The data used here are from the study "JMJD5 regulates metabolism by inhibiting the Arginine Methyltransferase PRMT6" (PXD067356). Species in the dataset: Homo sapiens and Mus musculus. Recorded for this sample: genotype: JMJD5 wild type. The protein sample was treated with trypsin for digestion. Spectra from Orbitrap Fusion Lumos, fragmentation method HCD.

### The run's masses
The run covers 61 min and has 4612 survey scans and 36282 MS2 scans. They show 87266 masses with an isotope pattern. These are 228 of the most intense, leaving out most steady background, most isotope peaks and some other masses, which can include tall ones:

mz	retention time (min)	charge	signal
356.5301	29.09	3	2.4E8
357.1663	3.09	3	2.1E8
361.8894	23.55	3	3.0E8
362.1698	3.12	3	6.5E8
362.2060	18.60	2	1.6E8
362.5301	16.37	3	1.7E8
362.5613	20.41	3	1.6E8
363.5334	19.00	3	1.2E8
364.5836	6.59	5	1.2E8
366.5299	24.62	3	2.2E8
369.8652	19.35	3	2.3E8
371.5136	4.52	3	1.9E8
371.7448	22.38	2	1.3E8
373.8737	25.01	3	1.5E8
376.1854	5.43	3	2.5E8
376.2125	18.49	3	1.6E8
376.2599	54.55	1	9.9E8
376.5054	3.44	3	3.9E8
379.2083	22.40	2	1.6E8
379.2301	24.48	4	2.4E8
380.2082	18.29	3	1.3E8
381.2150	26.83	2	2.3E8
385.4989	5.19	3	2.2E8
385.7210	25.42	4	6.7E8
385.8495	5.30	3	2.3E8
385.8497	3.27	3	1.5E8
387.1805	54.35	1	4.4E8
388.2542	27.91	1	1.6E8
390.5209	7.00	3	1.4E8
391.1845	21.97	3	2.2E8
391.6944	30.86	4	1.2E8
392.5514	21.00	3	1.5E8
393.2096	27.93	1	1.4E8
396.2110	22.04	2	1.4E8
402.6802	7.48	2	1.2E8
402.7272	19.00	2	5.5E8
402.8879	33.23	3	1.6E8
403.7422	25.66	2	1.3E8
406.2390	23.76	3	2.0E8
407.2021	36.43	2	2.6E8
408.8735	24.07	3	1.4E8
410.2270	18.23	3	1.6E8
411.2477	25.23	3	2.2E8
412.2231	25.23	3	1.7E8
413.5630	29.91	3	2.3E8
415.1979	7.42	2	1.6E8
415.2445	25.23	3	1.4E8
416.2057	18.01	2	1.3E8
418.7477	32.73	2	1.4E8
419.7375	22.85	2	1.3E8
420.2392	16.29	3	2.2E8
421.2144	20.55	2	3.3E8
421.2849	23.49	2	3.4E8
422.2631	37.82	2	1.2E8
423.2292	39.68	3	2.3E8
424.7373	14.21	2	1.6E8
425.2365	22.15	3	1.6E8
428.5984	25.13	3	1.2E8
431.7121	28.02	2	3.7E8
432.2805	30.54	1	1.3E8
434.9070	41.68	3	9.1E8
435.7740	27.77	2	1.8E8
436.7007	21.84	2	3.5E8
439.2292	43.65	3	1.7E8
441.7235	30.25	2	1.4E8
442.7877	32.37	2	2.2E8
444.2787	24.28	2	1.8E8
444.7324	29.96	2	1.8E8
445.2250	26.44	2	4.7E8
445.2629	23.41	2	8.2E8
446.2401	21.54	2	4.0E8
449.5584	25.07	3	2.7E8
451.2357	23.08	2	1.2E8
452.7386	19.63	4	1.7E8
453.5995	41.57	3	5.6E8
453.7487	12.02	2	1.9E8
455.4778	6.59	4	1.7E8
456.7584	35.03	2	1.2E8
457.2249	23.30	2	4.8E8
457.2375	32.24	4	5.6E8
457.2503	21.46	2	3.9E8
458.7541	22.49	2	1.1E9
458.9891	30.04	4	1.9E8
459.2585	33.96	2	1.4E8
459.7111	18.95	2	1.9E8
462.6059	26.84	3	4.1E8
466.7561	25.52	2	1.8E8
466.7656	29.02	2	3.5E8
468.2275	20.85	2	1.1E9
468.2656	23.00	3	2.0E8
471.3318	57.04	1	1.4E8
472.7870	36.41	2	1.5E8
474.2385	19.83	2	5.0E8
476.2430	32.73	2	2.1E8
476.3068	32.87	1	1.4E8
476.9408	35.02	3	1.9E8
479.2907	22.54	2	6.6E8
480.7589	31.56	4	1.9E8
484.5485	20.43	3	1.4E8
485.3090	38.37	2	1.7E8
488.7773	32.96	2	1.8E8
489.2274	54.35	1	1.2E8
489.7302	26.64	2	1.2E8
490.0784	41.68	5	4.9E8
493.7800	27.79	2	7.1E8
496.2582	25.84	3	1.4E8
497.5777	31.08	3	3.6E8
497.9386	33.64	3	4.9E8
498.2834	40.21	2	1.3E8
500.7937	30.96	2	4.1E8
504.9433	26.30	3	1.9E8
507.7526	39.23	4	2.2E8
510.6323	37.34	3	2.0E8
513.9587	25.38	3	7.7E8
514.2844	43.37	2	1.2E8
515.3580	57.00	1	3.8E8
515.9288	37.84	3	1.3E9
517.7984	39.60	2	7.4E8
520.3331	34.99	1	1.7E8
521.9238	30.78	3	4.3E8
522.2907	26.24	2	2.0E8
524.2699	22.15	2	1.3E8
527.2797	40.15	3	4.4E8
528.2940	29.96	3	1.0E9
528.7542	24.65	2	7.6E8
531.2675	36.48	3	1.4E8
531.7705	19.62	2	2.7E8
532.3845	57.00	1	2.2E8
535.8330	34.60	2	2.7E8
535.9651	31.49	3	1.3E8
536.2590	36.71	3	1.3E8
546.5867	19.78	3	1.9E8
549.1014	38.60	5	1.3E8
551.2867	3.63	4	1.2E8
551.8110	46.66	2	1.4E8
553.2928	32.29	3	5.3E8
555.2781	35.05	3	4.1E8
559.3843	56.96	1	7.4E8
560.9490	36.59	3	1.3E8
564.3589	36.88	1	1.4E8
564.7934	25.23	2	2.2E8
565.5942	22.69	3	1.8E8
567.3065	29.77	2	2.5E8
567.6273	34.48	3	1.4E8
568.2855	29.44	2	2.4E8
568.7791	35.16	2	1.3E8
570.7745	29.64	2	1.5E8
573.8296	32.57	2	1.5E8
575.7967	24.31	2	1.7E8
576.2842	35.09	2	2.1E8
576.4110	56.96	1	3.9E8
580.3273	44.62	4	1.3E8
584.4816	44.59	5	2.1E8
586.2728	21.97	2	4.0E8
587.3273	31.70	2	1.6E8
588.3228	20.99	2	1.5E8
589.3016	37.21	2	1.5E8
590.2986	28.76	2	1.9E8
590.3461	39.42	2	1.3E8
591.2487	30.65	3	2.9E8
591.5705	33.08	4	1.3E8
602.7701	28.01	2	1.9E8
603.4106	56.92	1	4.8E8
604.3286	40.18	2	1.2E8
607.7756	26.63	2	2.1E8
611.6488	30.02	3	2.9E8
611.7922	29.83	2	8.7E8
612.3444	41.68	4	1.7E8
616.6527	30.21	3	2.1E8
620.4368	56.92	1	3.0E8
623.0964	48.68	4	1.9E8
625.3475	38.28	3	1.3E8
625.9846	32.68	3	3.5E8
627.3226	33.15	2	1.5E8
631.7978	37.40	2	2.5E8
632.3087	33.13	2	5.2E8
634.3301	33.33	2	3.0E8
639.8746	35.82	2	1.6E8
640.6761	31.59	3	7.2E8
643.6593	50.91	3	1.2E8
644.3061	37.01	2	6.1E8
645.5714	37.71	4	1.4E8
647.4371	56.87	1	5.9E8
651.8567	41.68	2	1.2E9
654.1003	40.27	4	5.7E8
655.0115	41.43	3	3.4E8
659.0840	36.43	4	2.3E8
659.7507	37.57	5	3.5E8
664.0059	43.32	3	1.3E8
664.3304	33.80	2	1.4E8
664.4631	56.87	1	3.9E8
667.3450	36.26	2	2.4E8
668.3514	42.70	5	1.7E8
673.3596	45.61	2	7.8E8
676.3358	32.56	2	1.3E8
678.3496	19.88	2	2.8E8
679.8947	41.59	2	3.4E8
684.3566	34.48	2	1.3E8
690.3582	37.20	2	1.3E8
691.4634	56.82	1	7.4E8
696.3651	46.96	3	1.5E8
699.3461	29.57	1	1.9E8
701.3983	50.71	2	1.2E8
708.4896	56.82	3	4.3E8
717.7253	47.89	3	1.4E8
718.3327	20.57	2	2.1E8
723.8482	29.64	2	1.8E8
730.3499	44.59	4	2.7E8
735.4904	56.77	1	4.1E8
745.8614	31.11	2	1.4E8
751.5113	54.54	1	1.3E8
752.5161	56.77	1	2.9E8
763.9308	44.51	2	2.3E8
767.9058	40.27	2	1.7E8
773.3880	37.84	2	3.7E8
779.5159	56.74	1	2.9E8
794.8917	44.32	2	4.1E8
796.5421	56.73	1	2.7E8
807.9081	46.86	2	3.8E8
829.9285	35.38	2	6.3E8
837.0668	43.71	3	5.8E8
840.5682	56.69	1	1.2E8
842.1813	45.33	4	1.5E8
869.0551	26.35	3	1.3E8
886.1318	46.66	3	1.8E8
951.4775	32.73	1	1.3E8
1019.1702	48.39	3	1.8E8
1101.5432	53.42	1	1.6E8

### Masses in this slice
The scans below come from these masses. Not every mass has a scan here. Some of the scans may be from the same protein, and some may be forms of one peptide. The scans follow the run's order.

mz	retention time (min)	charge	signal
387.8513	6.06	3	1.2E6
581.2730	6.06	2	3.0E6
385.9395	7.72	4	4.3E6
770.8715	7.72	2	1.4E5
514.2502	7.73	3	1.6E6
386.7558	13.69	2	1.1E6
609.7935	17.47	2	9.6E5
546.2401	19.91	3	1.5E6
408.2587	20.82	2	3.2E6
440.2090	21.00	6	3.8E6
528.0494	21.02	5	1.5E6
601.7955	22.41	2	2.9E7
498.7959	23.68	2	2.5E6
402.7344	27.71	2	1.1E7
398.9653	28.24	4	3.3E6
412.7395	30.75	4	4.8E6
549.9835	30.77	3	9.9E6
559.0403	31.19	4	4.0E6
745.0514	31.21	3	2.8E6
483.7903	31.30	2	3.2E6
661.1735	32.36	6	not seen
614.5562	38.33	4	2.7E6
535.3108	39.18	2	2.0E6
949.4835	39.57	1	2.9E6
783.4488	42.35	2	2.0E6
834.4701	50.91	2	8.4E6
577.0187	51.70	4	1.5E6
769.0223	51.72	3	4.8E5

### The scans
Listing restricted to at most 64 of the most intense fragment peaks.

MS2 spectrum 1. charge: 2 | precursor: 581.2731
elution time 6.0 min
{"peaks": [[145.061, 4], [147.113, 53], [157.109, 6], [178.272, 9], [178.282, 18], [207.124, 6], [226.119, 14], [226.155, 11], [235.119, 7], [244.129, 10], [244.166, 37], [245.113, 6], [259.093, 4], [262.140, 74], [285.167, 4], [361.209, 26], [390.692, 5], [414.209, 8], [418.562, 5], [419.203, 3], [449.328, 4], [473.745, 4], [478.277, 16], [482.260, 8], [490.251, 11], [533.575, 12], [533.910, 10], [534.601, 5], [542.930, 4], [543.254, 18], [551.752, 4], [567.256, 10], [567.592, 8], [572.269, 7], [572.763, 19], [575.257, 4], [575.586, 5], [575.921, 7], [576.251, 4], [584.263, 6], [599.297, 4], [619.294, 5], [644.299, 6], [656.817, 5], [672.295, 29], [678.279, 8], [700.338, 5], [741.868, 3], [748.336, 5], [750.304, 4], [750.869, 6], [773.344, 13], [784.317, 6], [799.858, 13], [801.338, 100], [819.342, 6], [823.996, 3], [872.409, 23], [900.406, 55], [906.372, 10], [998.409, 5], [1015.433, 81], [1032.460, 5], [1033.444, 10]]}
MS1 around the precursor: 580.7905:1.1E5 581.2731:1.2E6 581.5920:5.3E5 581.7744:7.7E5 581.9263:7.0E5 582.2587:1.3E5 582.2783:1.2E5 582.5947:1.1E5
Peak identities:
mz,ion
147.113,y1
244.129,y2-H2O
245.113,y2-NH3
259.093,int EE
262.140,y2
285.167,b2
361.209,y3
414.209,b3
490.251,y4
543.254,b4
572.269,precursor-H2O^2
572.763,precursor-NH3^2
619.294,y5
644.299,a5
672.295,b5
748.336,y6
773.344,a6
784.317,b6-NH3
801.338,b6
872.409,a7
900.406,b7
998.409,b8-NH3
1015.433,b8
Rank 1: RQEEEEVDK (99%)
From: G protein pathway suppressor 2 (GPS2, Q13227)

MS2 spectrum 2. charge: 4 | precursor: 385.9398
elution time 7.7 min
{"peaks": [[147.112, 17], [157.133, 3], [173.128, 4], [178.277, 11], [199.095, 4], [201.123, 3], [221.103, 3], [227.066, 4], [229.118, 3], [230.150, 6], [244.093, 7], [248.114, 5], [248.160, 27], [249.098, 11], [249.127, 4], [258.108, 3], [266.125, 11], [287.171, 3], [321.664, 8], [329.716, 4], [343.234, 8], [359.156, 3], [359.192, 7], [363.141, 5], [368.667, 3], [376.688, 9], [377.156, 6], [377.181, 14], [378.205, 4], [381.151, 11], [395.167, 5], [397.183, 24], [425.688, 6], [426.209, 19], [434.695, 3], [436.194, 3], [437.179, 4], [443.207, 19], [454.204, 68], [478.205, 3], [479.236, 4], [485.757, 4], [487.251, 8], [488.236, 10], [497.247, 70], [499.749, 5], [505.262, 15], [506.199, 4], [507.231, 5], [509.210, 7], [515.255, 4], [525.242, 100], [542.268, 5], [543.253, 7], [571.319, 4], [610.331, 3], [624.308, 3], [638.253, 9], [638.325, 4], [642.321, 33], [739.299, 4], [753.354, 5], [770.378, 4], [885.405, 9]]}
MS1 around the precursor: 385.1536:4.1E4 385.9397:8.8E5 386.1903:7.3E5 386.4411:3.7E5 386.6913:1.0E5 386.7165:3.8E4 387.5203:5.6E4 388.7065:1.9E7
Peak identities:
mz,ion
147.112,y1
199.095,b3-H2O^2
201.123,int ID-CO
229.118,int ID
230.150,y2-H2O
244.093,int DQ
248.160,y2
258.108,int QE
266.125,int QH
321.664,y5^2
359.156,int QET
359.192,y3-H2O
376.688,y6-H2O^2
377.156,int HQE-H2O
377.181,b7-H2O^2
381.151,int DQH
395.167,int HQE
397.183,b3-H2O
434.695,y7-NH3^2
443.207,y7^2
454.204,b4-H2O
487.251,y4-H2O
488.236,y4-NH3
499.749,y8^2
505.262,y4
509.210,int DQHQ
515.255,a5
525.242,b5-H2O
543.253,b5
624.308,y5-H2O
638.325,b6-H2O
642.321,y5
753.354,b7-H2O
770.378,y6
885.405,y7
Rank 1: EERGAIDQHQETK (99%)
From: Folliculin-interacting protein 1 (FNIP1, Q8TF40)

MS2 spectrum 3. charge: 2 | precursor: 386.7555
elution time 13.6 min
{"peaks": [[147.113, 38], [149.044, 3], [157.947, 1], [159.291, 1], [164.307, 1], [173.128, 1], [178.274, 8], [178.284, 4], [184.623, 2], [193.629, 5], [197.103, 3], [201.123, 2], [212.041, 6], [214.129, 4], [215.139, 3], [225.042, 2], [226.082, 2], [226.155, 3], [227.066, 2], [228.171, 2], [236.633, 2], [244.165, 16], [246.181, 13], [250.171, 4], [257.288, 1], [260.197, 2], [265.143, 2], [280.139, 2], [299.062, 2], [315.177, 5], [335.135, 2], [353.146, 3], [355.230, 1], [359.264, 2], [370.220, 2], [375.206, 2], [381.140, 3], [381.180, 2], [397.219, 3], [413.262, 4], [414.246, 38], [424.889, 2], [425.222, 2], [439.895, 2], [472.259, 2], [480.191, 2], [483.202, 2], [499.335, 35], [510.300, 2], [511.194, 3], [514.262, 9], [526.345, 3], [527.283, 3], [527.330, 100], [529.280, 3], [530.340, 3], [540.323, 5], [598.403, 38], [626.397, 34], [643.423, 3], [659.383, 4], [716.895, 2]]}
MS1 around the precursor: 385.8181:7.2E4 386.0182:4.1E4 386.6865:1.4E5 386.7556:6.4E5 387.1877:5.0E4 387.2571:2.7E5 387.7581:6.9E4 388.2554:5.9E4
Peak identities:
mz,ion
147.113,y1
173.128,int TV-CO
197.103,b2-NH3
201.123,int TV
214.129,b2
228.171,y2-H2O
246.181,y2
315.177,b3
359.264,y3
397.219,b4-NH3
414.246,b4
499.335,a5
510.300,b5-NH3
527.330,b5
598.403,a6
626.397,b6
Rank 1: GRTVIVK (90%)
From: Large ribosomal subunit protein uL6 (RPL9, P32969)

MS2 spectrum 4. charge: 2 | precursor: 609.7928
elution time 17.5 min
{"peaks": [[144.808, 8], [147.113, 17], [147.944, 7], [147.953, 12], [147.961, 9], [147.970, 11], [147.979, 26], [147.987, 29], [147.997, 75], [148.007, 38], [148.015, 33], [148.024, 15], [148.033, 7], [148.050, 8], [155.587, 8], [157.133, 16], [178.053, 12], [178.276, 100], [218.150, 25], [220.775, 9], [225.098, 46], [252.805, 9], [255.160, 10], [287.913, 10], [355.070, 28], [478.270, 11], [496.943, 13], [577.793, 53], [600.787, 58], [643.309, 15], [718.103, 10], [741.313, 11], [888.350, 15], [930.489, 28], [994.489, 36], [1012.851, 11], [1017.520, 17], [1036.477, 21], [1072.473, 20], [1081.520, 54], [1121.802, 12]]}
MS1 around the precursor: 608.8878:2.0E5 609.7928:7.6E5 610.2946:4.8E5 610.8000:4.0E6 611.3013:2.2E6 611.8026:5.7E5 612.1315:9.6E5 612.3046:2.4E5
Peak identities:
mz,ion
147.113,y1
218.150,y2
225.098,b2
478.270,y4
577.793,precursor-CH4SO^2
600.787,precursor-H2O^2
741.313,b7
888.350,b8
930.489,y9-CH4SO
994.489,y9
1017.520,y10-CH4SO
1072.473,b10
1081.520,y10
Rank 1: HSSQSVDM[Oxidation]LAK (99%)
From: Folliculin-interacting protein 1 (FNIP1, Q8TF40)

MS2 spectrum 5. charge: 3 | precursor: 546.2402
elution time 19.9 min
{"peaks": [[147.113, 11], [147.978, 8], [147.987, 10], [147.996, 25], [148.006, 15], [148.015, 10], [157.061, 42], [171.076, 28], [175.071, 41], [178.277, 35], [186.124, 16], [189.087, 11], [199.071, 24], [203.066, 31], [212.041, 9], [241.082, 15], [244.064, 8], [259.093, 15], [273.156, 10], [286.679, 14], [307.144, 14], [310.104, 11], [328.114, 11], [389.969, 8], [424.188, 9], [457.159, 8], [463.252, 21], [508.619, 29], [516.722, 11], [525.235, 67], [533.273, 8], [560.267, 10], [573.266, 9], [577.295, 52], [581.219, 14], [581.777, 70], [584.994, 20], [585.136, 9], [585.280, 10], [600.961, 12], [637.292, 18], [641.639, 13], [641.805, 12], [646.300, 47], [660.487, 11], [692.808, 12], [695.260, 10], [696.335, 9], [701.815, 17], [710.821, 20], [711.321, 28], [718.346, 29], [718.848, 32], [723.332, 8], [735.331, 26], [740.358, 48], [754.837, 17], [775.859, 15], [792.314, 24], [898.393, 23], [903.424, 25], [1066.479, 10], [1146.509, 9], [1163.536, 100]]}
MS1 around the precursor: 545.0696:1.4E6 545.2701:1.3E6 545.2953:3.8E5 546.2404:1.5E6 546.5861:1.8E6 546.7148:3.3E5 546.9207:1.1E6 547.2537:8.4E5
Peak identities:
mz,ion
147.113,y1
189.087,a2
199.071,b2-H2O
307.144,y2
328.114,b3-H2O
457.159,b4-H2O
516.722,y8-NH3^2
525.235,y8^2
573.266,y9-NH3^2
581.219,y4
581.777,y9^2
637.292,y10-H2O^2
646.300,y10^2
695.260,y5
701.815,y11-H2O^2
710.821,y11^2
711.321,y11^2 M+1
792.314,y6
Rank 1: ESEEIRTPNC[Carbamidomethyl]NC[Carbamidomethyl]K (99%)
From: Folliculin-interacting protein 1 (FNIP1, Q8TF40)
Likely co-fragmented peptide: SDSGKPYYYNSQTK/3 at m/z 546.59, with b2 203.066, y4 463.252, y5 577.295, b7 735.331, y6 740.358, b8 898.393, y7 903.424, y8 1066.479, y9 1163.536

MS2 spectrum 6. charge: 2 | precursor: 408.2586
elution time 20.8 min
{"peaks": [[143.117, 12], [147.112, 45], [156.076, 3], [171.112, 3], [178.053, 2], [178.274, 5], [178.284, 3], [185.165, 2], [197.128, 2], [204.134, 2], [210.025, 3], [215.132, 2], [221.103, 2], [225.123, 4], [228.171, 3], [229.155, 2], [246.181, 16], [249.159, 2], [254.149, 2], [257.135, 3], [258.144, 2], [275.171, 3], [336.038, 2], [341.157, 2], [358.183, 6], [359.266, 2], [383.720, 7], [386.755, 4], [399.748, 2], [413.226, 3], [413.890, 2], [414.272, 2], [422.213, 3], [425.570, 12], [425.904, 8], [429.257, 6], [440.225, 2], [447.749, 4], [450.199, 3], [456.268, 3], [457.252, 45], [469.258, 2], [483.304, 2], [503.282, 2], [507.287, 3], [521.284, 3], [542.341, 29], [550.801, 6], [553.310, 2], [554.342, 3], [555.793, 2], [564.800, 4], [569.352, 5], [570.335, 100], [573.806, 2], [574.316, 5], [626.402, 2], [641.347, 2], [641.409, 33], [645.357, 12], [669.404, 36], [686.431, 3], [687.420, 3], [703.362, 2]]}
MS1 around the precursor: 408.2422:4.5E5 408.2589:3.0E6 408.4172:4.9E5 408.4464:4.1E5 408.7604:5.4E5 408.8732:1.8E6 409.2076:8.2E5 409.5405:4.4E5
Relative to scan 3, the neutral mass is about 43.01 Da heavier. Shared peaks include scan 3's y1, y2 and y3. Moved by the same mass: scan 3's b2 to 257.135, b3 to 358.183, b4 to 457.252, b5 to 570.335, b6 to 669.404.
Peak identities:
mz,ion
147.112,y1
228.171,y2-H2O
229.155,y2-NH3
246.181,y2
257.135,b2
341.157,b3-NH3
358.183,b3
359.266,y3
399.748,precursor-NH3^2
429.257,a4
440.225,b4-NH3
457.252,b4
542.341,a5
553.310,b5-NH3
570.335,b5
641.409,a6
669.404,b6
Rank 1: [Carbamyl]-GRTVIVK (50%) / SRNVLVK (35%)
More than one peptide fits the precursor and some of the fragments.
From: Large ribosomal subunit protein uL6 (RPL9, P32969), if the peptide is right

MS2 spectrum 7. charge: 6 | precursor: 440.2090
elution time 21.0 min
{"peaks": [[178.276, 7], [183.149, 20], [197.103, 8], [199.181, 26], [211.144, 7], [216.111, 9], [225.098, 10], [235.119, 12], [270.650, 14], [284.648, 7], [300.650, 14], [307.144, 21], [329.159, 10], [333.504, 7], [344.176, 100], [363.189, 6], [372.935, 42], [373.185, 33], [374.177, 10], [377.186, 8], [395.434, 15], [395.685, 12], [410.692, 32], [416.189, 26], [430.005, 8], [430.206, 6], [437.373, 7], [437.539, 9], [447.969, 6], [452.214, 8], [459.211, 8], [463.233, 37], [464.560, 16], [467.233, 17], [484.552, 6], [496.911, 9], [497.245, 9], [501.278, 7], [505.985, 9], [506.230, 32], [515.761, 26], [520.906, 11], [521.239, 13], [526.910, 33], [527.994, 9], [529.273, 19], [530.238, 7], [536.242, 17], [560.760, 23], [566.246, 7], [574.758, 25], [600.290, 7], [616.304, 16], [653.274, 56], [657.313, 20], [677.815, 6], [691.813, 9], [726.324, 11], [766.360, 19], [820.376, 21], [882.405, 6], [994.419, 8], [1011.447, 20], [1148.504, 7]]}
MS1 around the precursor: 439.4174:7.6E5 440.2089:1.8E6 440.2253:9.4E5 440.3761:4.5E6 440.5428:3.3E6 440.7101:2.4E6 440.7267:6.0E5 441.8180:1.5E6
Peak identities:
mz,ion
183.149,int PL-CO
197.103,int SH-CO
211.144,int PL
225.098,int SH
235.119,int HP
300.650,y5^2
307.144,y2
329.159,b2
344.176,y9^3
377.186,b6^2
410.692,y7^2
416.189,b3
437.373,precursor-NH3^6
437.539,precursor-NH3^6 M+1
459.211,int HPHS
463.233,y4
464.560,y12^3
467.233,y8^2
496.911,y13^3
497.245,y13^3 M+1
501.278,a4
506.230,b8^2
515.761,y9^2
529.273,b4
536.242,b13^3
566.246,b9-NH3^2
574.758,b9^2
600.290,y5
616.304,b5
657.313,y6
691.813,b11^2
726.324,b12-H2O^2
820.376,y7
882.405,b7
994.419,b8-NH3
1011.447,b8
1148.504,b9
Rank 1: [Carbamyl]-RESLSHEEHPHSHPLYGHGVC[Carbamidomethyl]K (85%)
From: Forkhead box protein P1 (FOXP1, Q9H334)

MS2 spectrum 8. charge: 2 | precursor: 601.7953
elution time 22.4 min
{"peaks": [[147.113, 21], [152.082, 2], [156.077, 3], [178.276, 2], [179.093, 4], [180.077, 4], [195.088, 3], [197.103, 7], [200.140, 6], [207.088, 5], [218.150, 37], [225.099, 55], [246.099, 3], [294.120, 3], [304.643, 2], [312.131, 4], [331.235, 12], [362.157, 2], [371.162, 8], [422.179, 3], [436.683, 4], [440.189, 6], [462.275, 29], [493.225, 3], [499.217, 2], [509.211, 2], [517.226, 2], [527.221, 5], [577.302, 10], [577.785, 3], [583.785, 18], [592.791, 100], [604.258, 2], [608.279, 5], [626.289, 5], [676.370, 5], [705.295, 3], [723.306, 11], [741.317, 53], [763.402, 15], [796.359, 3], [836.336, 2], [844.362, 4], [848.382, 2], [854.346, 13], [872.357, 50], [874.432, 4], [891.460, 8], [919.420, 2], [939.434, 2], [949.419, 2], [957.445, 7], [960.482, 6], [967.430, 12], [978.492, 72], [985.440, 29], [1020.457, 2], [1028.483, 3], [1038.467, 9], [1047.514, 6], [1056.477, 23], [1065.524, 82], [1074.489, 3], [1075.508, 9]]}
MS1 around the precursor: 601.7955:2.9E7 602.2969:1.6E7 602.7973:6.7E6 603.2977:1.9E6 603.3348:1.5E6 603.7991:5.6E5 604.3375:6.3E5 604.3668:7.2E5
Compared with scan 4, the neutral mass is about 16.00 Da lighter. Shared peaks include that scan's b2, b7, y1 and y2. Shifted by that mass: that scan's b8 to 872.357, b10 to 1056.477, y4 to 462.275, y9 to 978.492, y10 to 1065.524.
Peak identities:
mz,ion
147.113,y1
197.103,a2
200.140,y2-H2O
207.088,b2-H2O
218.150,y2
225.099,b2
294.120,b3-H2O
304.643,b6-H2O^2
312.131,b3
331.235,y3
362.157,b7-H2O^2
371.162,b7^2
422.179,b4-H2O
436.683,b8^2
440.189,b4
462.275,y4
493.225,b9^2
509.211,b5-H2O
527.221,b5
577.302,y5
592.791,precursor-H2O^2
608.279,b6-H2O
626.289,b6
676.370,y6
723.306,b7-H2O
741.317,b7
763.402,y7
844.362,a8
854.346,b8-H2O
872.357,b8
874.432,y8-NH3
891.460,y8
957.445,a9
960.482,y9-H2O
967.430,b9-H2O
978.492,y9
985.440,b9
1028.483,a10
1038.467,b10-H2O
1047.514,y10-H2O
1056.477,b10
1065.524,y10
Rank 1: HSSQSVDMLAK (99%)
From: Folliculin-interacting protein 1 (FNIP1, Q8TF40)

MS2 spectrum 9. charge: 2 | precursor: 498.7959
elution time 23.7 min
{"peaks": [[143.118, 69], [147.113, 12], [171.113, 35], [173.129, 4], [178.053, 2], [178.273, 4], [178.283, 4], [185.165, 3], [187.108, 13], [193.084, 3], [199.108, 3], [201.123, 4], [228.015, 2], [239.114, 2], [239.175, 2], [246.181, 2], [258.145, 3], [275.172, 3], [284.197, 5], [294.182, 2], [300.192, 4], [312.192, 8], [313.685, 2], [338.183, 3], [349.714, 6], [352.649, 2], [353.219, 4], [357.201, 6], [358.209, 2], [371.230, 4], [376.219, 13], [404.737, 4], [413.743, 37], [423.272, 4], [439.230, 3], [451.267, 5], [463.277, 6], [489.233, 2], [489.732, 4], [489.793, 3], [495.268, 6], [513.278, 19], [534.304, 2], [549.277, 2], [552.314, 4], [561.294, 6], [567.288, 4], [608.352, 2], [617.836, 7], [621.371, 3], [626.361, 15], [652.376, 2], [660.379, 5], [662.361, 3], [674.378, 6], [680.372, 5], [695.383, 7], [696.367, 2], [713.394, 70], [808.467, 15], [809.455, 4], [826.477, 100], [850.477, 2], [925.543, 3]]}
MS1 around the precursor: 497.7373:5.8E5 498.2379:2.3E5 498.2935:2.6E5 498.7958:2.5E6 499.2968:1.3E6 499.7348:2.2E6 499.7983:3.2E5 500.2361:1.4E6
Peak identities:
mz,ion
143.118,a2
147.113,y1
171.113,b2
173.129,int LS-CO
201.123,int LS
239.114,int HT
258.145,y2-NH3
275.172,y2
284.197,b3
300.192,int VLS
313.685,y5^2
338.183,int SLH
353.219,b4-H2O
357.201,y6^2
358.209,y3-H2O
371.230,b4
376.219,y3
404.737,y7-H2O^2
413.743,y7^2
439.230,int SLHT
451.267,int LSLH
463.277,y8^2
489.793,precursor-H2O^2
495.268,y4-H2O
513.278,y4
608.352,y5-H2O
621.371,b6
626.361,y5
695.383,y6-H2O
696.367,y6-NH3
713.394,y6
808.467,y7-H2O
809.455,y7-NH3
826.477,y7
850.477,b8
925.543,y8
Rank 1: AVLSLHTQK (99%)
From: Period circadian protein homolog 1 (PER1, O15534)

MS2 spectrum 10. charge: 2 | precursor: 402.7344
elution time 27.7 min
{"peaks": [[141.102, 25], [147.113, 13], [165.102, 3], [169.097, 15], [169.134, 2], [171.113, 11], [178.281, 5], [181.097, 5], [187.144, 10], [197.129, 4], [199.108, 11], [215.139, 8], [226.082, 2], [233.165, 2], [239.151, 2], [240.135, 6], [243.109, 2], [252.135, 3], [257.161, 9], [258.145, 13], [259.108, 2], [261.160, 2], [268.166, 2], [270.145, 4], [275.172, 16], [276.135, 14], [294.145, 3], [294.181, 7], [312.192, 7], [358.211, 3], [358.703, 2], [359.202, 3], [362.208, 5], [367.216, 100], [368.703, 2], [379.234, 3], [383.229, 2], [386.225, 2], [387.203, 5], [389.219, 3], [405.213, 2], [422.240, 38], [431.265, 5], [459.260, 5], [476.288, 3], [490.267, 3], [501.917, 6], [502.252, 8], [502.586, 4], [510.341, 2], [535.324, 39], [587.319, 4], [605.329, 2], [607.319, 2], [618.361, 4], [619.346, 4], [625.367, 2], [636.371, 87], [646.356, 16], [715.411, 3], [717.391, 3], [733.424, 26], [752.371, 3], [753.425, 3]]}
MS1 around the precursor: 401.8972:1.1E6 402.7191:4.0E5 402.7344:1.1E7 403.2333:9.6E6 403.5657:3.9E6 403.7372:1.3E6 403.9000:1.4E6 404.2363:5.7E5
Peak identities:
mz,ion
141.102,a2
147.113,y1
169.097,b2
171.113,int PT-CO
181.097,int PT-H2O
187.144,int TL-CO
197.129,int TL-H2O
199.108,int PT
215.139,int TL
233.165,int LF-CO
252.135,b3-H2O
257.161,y2-H2O
258.145,y2-NH3
261.160,int LF
268.166,y4^2
270.145,b3
275.172,y2
276.135,int FQ
294.181,int PTL-H2O
312.192,int PTL
358.211,y6-H2O^2
358.703,y6-NH3^2
362.208,int TLF
367.216,y6^2
383.229,b4
389.219,int LFQ
405.213,y3-NH3
422.240,y3
459.260,int PTLF
490.267,int TLFQ
535.324,y4
587.319,int PTLFQ
618.361,y5-H2O
619.346,y5-NH3
636.371,y5
715.411,y6-H2O
733.424,y6
Rank 1: APTLFQK (99%)
From: Folliculin-interacting protein 1 (FNIP1, Q8TF40)

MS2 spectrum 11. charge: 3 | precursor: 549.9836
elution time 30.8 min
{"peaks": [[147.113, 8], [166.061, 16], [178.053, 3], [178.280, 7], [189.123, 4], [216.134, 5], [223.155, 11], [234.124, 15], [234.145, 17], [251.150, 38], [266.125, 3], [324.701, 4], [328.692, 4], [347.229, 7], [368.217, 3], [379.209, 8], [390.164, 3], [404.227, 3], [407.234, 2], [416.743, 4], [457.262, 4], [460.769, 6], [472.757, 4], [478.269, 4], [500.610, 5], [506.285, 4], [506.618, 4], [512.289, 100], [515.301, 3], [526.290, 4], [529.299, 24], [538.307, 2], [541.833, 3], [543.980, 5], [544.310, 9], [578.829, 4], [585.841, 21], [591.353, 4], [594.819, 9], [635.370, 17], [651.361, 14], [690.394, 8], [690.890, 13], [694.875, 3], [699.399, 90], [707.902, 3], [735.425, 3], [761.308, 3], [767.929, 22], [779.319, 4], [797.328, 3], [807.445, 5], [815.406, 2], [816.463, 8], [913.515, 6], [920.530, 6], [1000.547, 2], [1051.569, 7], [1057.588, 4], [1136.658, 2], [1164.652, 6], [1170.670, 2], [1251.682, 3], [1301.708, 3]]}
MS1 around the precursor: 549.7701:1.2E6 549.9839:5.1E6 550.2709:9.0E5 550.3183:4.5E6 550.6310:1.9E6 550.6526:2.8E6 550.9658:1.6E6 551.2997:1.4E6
Peak identities:
mz,ion
147.113,y1
216.134,y2-H2O
223.155,a2
234.145,y2
251.150,b2
266.125,int HQ
324.701,b5^2
347.229,y3
368.217,b6^2
379.209,b3
416.743,b7^2
457.262,y8^2
478.269,y4
512.289,y13^3
529.299,b9^2
543.980,precursor-H2O^3
544.310,precursor-NH3^3
578.829,y10^2
585.841,b10^2
591.353,y5
635.370,y11^2
651.361,b11^2
690.394,y12-H2O^2
690.890,y12-NH3^2
699.399,y12^2
707.902,b12^2
735.425,b6
767.929,y13^2
816.463,y7
913.515,y8
1000.547,y9
1057.588,b9
1170.670,b10
1301.708,b11
Rank 1: IHQIRSPPQLMLSK (99%)
From: Folliculin-interacting protein 1 (FNIP1, Q8TF40)

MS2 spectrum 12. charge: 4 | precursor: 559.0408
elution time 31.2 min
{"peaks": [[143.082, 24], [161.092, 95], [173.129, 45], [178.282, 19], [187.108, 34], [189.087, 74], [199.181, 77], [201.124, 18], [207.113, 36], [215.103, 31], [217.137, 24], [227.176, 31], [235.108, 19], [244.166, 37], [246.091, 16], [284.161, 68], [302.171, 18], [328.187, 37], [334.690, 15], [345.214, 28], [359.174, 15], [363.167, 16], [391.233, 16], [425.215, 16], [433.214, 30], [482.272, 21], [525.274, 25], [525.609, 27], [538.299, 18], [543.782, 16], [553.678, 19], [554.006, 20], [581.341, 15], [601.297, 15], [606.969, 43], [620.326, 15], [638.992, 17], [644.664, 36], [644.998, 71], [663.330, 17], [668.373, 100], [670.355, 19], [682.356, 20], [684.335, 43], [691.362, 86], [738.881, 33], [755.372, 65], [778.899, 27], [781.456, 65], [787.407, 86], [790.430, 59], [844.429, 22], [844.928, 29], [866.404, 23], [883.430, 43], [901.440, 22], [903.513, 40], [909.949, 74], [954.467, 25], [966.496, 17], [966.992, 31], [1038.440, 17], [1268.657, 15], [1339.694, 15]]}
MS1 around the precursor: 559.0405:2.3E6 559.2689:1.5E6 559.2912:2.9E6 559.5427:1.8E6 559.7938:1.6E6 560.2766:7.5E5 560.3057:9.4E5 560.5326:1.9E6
Peak identities:
mz,ion
161.092,a2
173.129,int SL-CO
187.108,int SV
189.087,b2
199.181,int LI-CO
201.124,int SL
227.176,int LI
244.166,y2
246.091,int MN
284.161,b3-H2O
302.171,b3
328.187,y3-NH3
334.690,y6^2
345.214,y3
359.174,int IMN
391.233,y7^2
425.215,int SVHT
482.272,y4
525.274,y15^3
525.609,y15^3 M+1
581.341,y5
606.969,y17^3
644.664,y18^3
644.998,y18^3 M+1
668.373,y6
670.355,y13^2
682.356,y19^3
738.881,y14^2
778.899,y15-NH3^2
781.456,y7
787.407,y15^2
844.429,y16^2
844.928,y16^2 M+1
901.440,y17-NH3^2
909.949,y17^2
966.496,y18^2
966.992,y18^2 M+1
1268.657,y12
1339.694,y13
Rank 1: TSLIMNPHASTNGQLSVHTPK (99%)
From: Forkhead box protein P1 (FOXP1, Q9H334)
Likely co-fragmented peptide: YAQAGFEGFK/2 at m/z 559.27, with b2 235.108, b3 363.167, y6 684.335, y7 755.372, y8 883.430, y9 954.467

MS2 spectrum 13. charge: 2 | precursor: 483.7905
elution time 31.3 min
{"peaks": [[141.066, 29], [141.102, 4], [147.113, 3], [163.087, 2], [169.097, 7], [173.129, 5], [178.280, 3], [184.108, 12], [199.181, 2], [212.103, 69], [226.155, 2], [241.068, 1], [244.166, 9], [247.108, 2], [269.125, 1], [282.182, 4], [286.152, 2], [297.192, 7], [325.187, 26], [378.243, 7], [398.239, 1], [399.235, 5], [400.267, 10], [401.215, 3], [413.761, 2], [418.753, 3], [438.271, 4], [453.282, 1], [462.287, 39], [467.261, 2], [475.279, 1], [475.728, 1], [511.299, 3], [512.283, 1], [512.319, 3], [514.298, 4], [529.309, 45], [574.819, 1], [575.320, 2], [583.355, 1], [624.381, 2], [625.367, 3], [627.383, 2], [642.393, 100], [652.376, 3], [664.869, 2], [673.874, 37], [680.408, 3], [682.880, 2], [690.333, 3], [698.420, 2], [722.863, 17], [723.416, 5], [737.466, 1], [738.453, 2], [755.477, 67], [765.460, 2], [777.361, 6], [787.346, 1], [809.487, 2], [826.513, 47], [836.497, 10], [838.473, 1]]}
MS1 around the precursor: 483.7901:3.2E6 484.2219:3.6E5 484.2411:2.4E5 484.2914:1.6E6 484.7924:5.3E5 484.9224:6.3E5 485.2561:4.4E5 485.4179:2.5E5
Peak identities:
mz,ion
141.066,b1
147.113,y1
184.108,a2
212.103,b2
226.155,y2-H2O
244.166,y2
286.152,int ER
297.192,a3
325.187,b3
378.243,y6^2
399.235,int LER
400.267,y3
413.761,y7^2
438.271,b4
475.279,precursor-NH3^2
511.299,y4-H2O
512.283,y4-NH3
512.319,int LLER
529.309,y4
624.381,y5-H2O
625.367,y5-NH3
642.393,y5
723.416,b6
737.466,y6-H2O
738.453,y6-NH3
755.477,y6
809.487,y7-NH3
826.513,y7
Rank 1: [Carbamyl]-PALLERPK (75%)
From: G protein pathway suppressor 2 (GPS2, Q13227), if the peptide is right

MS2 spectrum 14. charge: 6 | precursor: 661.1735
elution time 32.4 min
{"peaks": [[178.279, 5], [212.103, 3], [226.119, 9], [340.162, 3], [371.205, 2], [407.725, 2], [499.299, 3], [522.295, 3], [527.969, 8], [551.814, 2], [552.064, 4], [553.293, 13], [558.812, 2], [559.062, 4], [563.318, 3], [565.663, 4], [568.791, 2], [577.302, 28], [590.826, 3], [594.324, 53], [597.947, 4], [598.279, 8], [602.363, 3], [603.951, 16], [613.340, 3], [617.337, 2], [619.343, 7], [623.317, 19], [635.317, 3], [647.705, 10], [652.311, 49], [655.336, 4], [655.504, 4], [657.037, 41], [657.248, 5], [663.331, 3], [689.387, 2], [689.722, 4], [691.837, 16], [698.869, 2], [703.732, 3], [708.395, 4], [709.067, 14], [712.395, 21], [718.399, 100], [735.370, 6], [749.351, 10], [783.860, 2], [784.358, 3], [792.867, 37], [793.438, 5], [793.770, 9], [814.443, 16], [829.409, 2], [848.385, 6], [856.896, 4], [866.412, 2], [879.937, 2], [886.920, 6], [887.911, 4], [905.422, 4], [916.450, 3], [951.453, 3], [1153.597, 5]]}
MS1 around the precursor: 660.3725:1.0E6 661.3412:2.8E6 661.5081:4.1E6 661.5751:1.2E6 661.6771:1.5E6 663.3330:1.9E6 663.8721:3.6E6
Peak identities: no ion series assigned
Rank 1: unknown

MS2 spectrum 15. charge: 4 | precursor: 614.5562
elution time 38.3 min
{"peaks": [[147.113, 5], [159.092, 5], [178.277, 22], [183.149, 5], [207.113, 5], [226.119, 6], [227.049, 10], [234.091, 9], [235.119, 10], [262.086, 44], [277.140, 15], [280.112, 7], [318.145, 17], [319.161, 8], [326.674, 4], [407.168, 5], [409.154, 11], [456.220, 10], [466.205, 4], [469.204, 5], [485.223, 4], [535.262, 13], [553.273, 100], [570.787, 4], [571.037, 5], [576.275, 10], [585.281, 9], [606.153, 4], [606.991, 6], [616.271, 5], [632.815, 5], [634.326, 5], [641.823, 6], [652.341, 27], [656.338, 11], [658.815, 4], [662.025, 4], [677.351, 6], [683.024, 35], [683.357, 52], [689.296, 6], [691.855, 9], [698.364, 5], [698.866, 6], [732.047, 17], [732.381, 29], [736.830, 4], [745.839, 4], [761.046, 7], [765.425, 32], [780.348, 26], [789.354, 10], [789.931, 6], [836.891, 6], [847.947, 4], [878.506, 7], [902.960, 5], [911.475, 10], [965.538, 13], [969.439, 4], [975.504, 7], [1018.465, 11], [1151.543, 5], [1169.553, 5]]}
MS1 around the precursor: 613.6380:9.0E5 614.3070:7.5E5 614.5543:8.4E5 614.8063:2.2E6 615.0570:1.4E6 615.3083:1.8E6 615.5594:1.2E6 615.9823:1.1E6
Peak identities:
mz,ion
147.113,y1
226.119,int PQ
234.091,a2
235.119,int PH
262.086,b2
277.140,y5^2
319.161,y3
326.674,y6^2
407.168,int PHGD
409.154,b3
456.220,y4
469.204,int PQQD
535.262,y5-H2O
553.273,y5
634.326,y6-H2O
652.341,y6
683.024,y18^3
683.357,y18^3 M+1
689.296,b11^2
732.047,y19^3
732.381,y19^3 M+1
736.830,b12-H2O^2
745.839,b12^2
765.425,y7
780.348,b13-H2O^2
789.354,b13^2
789.931,y14^2
836.891,b14-H2O^2
878.506,y8
902.960,y16-NH3^2
911.475,y16^2
965.538,y9
975.504,y17^2
Rank 1: TC[Carbamidomethyl]FPQQDQRDTLSILVPHGDK (99%)
From: Folliculin-interacting protein 1 (FNIP1, Q8TF40)

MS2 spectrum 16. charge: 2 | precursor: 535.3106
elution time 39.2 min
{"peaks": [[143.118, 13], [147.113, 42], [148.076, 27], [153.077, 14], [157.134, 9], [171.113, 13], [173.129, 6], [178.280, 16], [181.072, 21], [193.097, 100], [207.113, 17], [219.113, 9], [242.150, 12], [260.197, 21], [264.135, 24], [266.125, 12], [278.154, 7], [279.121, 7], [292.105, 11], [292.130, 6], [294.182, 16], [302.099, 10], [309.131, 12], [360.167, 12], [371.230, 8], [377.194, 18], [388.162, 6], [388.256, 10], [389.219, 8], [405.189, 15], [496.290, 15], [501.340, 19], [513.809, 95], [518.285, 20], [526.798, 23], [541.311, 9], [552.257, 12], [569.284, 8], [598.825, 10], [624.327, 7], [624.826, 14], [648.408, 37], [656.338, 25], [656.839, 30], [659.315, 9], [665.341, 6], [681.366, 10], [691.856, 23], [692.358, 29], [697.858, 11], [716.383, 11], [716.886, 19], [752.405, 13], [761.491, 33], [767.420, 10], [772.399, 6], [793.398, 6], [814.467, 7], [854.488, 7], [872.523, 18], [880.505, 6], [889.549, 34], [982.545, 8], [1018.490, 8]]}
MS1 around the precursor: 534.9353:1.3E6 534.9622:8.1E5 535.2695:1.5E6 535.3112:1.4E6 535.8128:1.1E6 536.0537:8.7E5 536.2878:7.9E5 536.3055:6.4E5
Peak identities:
mz,ion
147.113,y1
153.077,a1
181.072,b1
260.197,y2
292.105,b2-NH3
309.131,b2
371.230,y3-NH3
388.256,y3
389.219,int QLF
405.189,b3-NH3
501.340,y4
526.798,precursor-NH3^2
552.257,b4-NH3
569.284,b4
648.408,y5
665.341,b5-NH3
761.491,y6
793.398,b6-NH3
872.523,y7-NH3
889.549,y7
Rank 1: [Carbamyl]-HQLFLQLK (90%)
From: G protein pathway suppressor 2 (GPS2, Q13227)

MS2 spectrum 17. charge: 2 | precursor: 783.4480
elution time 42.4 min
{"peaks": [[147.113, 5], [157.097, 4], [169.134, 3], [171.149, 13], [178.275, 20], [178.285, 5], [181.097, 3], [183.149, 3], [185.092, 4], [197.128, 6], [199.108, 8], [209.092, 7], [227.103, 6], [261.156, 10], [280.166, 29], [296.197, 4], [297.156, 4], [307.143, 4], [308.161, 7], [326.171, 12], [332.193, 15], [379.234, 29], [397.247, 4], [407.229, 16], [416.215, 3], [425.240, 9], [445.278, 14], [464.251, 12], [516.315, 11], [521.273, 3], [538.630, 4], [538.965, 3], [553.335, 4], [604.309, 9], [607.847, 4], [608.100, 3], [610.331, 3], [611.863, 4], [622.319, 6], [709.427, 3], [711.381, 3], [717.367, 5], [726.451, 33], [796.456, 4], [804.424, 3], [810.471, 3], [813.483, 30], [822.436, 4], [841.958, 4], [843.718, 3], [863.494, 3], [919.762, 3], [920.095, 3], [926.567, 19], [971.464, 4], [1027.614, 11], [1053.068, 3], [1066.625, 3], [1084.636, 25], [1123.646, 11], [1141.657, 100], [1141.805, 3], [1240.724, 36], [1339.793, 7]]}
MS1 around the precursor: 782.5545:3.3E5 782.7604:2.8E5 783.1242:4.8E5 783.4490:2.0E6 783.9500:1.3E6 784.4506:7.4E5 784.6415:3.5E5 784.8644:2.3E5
Peak identities:
mz,ion
147.113,y1
157.097,int VG
169.134,int PV-CO
185.092,int SP
197.128,int PV
199.108,a2
209.092,b2-H2O
227.103,b2
261.156,y2
296.197,int PVV
308.161,b3-H2O
326.171,b3
332.193,y3
397.247,a4
407.229,b4-H2O
425.240,b4
445.278,y4
464.251,b5-H2O
516.315,y5
521.273,b6-H2O
611.863,y13-H2O^2
622.319,b7-H2O
709.427,y7-NH3
726.451,y7
796.456,y8-NH3
813.483,y8
822.436,b9-H2O
926.567,y9
1027.614,y10
1066.625,y11-H2O
1084.636,y11
1123.646,y12-H2O
1141.657,y12
1240.724,y13
1339.793,y14
Rank 1: EPVVGGTLSPLALANK (99%)
From: Period circadian protein homolog 1 (PER1, O15534)

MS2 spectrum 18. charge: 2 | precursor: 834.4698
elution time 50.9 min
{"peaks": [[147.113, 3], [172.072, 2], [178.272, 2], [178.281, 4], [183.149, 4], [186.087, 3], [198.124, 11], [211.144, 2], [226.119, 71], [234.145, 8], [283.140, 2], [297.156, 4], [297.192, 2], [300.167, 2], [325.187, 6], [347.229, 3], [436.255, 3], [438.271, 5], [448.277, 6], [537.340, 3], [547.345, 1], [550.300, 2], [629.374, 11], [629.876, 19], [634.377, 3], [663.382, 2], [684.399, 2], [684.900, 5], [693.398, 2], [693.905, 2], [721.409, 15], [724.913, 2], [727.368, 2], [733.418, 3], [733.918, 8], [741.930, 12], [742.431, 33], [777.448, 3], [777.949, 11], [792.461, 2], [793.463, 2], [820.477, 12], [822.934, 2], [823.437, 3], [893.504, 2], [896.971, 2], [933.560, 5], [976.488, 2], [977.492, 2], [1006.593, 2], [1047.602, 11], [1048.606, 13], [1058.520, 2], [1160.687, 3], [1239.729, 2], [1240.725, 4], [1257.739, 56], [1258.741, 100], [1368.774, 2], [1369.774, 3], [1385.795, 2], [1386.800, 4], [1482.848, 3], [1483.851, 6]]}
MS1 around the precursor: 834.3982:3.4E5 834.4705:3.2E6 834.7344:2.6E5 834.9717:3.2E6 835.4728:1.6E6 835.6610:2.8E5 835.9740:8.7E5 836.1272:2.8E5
Peak identities:
mz,ion
147.113,y1
186.087,b2
234.145,y2
283.140,b3
297.156,int APQ
325.187,int PLN
347.229,y3
436.255,int PQPL
438.271,int PLNL
448.277,y4
537.340,int PLNLV
547.345,y5
550.300,int PQPLN
629.374,y12^2
634.377,y6
663.382,int PQPLNL
684.399,y13-H2O^2
693.398,y13^2
693.905,y13^2 M+1
721.409,y7
733.418,y14-NH3^2
741.930,y14^2
777.448,y15^2
820.477,y8
933.560,y9
1047.602,y10
1048.606,y10 M+1
1160.687,y11
1239.729,y12-H2O
1240.725,y12-NH3
1257.739,y12
1368.774,y13-NH3
1385.795,y13
1482.848,y14
Rank 1: [Carbamyl]-AAPQPLNLVSSVTLSK (85%)
From: Forkhead box protein P1 (FOXP1, Q9H334)

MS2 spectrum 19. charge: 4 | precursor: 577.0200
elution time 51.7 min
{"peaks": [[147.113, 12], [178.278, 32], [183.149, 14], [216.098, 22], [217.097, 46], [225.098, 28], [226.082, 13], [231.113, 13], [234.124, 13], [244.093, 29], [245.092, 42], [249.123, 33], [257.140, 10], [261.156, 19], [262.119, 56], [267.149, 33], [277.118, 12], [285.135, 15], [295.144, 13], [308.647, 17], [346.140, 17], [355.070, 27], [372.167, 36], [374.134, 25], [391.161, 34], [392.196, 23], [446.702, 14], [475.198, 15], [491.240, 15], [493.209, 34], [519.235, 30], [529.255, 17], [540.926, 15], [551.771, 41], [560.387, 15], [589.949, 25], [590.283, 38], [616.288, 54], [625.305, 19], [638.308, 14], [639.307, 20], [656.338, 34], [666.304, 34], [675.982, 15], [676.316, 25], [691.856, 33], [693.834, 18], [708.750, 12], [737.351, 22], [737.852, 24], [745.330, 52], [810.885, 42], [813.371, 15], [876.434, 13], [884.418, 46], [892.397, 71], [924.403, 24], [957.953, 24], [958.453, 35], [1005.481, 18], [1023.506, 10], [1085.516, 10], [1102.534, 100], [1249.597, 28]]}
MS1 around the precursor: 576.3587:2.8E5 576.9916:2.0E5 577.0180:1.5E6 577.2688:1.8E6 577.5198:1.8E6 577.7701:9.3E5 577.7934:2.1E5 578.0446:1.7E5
Peak identities:
mz,ion
147.113,y1
216.098,int NE-CO
225.098,int SH
226.082,int NE-H2O
234.124,a2
244.093,int NE
245.092,b2-NH3
249.123,int EF-CO
257.140,int HF-CO
261.156,y2
262.119,b2
267.149,int FF-CO
277.118,int EF
285.135,int HF
295.144,int FF
308.647,y5^2
372.167,int FSH
374.134,b3-NH3
391.161,b3
392.196,y3
446.702,y7^2
519.235,int FFSH
529.255,y4
540.926,y13^3
551.771,y9^2
589.949,y14^3
590.283,y14^3 M+1
616.288,y5
625.305,y10^2
693.834,y11^2
737.351,y12^2
737.852,y12^2 M+1
745.330,y6
810.885,y13^2
884.418,y14^2
892.397,y7
957.953,y15^2
958.453,y15^2 M+1
1005.481,y8
1085.516,y9-NH3
1102.534,y9
1249.597,y10
Rank 1: FNEFFFSHFPLFESHMNK (99%)
From: Folliculin-interacting protein 1 (FNIP1, Q8TF40)

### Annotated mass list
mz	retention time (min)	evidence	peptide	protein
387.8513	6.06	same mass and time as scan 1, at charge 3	RQEEEEVDK	GPS2
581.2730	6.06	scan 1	RQEEEEVDK	GPS2
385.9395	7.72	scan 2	EERGAIDQHQETK	FNIP1
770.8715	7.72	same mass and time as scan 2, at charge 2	EERGAIDQHQETK	FNIP1
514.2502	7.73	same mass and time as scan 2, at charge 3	EERGAIDQHQETK	FNIP1
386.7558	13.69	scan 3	GRTVIVK	RPL9
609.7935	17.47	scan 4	HSSQSVDM[Oxidation]LAK	FNIP1
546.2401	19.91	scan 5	ESEEIRTPNC[Carbamidomethyl]NC[Carbamidomethyl]K	FNIP1
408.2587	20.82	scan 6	[Carbamyl]-GRTVIVK (uncertain)	RPL9, if the peptide is right
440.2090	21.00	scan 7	[Carbamyl]-RESLSHEEHPHSHPLYGHGVC[Carbamidomethyl]K	FOXP1
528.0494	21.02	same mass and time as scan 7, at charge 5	[Carbamyl]-RESLSHEEHPHSHPLYGHGVC[Carbamidomethyl]K	FOXP1
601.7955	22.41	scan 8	HSSQSVDMLAK	FNIP1
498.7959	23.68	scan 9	AVLSLHTQK	PER1
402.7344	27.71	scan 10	APTLFQK	FNIP1
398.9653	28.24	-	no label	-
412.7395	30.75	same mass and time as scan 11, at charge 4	IHQIRSPPQLMLSK	FNIP1
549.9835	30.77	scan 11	IHQIRSPPQLMLSK	FNIP1
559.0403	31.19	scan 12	TSLIMNPHASTNGQLSVHTPK	FOXP1
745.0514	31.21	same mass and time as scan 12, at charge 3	TSLIMNPHASTNGQLSVHTPK	FOXP1
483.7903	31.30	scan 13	[Carbamyl]-PALLERPK (uncertain)	GPS2, if the peptide is right
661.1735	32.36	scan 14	no label	-
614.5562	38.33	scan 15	TC[Carbamidomethyl]FPQQDQRDTLSILVPHGDK	FNIP1
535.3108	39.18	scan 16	[Carbamyl]-HQLFLQLK	GPS2
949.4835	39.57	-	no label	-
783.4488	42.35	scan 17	EPVVGGTLSPLALANK	PER1
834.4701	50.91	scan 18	[Carbamyl]-AAPQPLNLVSSVTLSK	FOXP1
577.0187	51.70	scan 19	FNEFFFSHFPLFESHMNK	FNIP1
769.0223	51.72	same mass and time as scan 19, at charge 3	FNEFFFSHFPLFESHMNK	FNIP1

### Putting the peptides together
- Scans 1 and 16: 2 peptides of G protein pathway suppressor 2 (GPS2, Q13227). These scans cover residues 30-38 and 84-91 of its 327 residues. Scan 13 may belong here too.
- Scans 2, 4, 5, 8, 10, 11, 15 and 19: 7 peptides of Folliculin-interacting protein 1 (FNIP1, Q8TF40). These scans cover residues 2-8, 148-161, 348-365, 485-495, 599-611, 786-798 and 898-918 of its 1166 residues.
- Scans 7, 12 and 18: 3 peptides of Forkhead box protein P1 (FOXP1, Q9H334). These scans cover residues 267-309 and 378-393 of its 677 residues.
- Scans 9 and 17: 2 peptides of Period circadian protein homolog 1 (PER1, O15534). These scans cover residues 696-711 and 781-789 of its 1290 residues.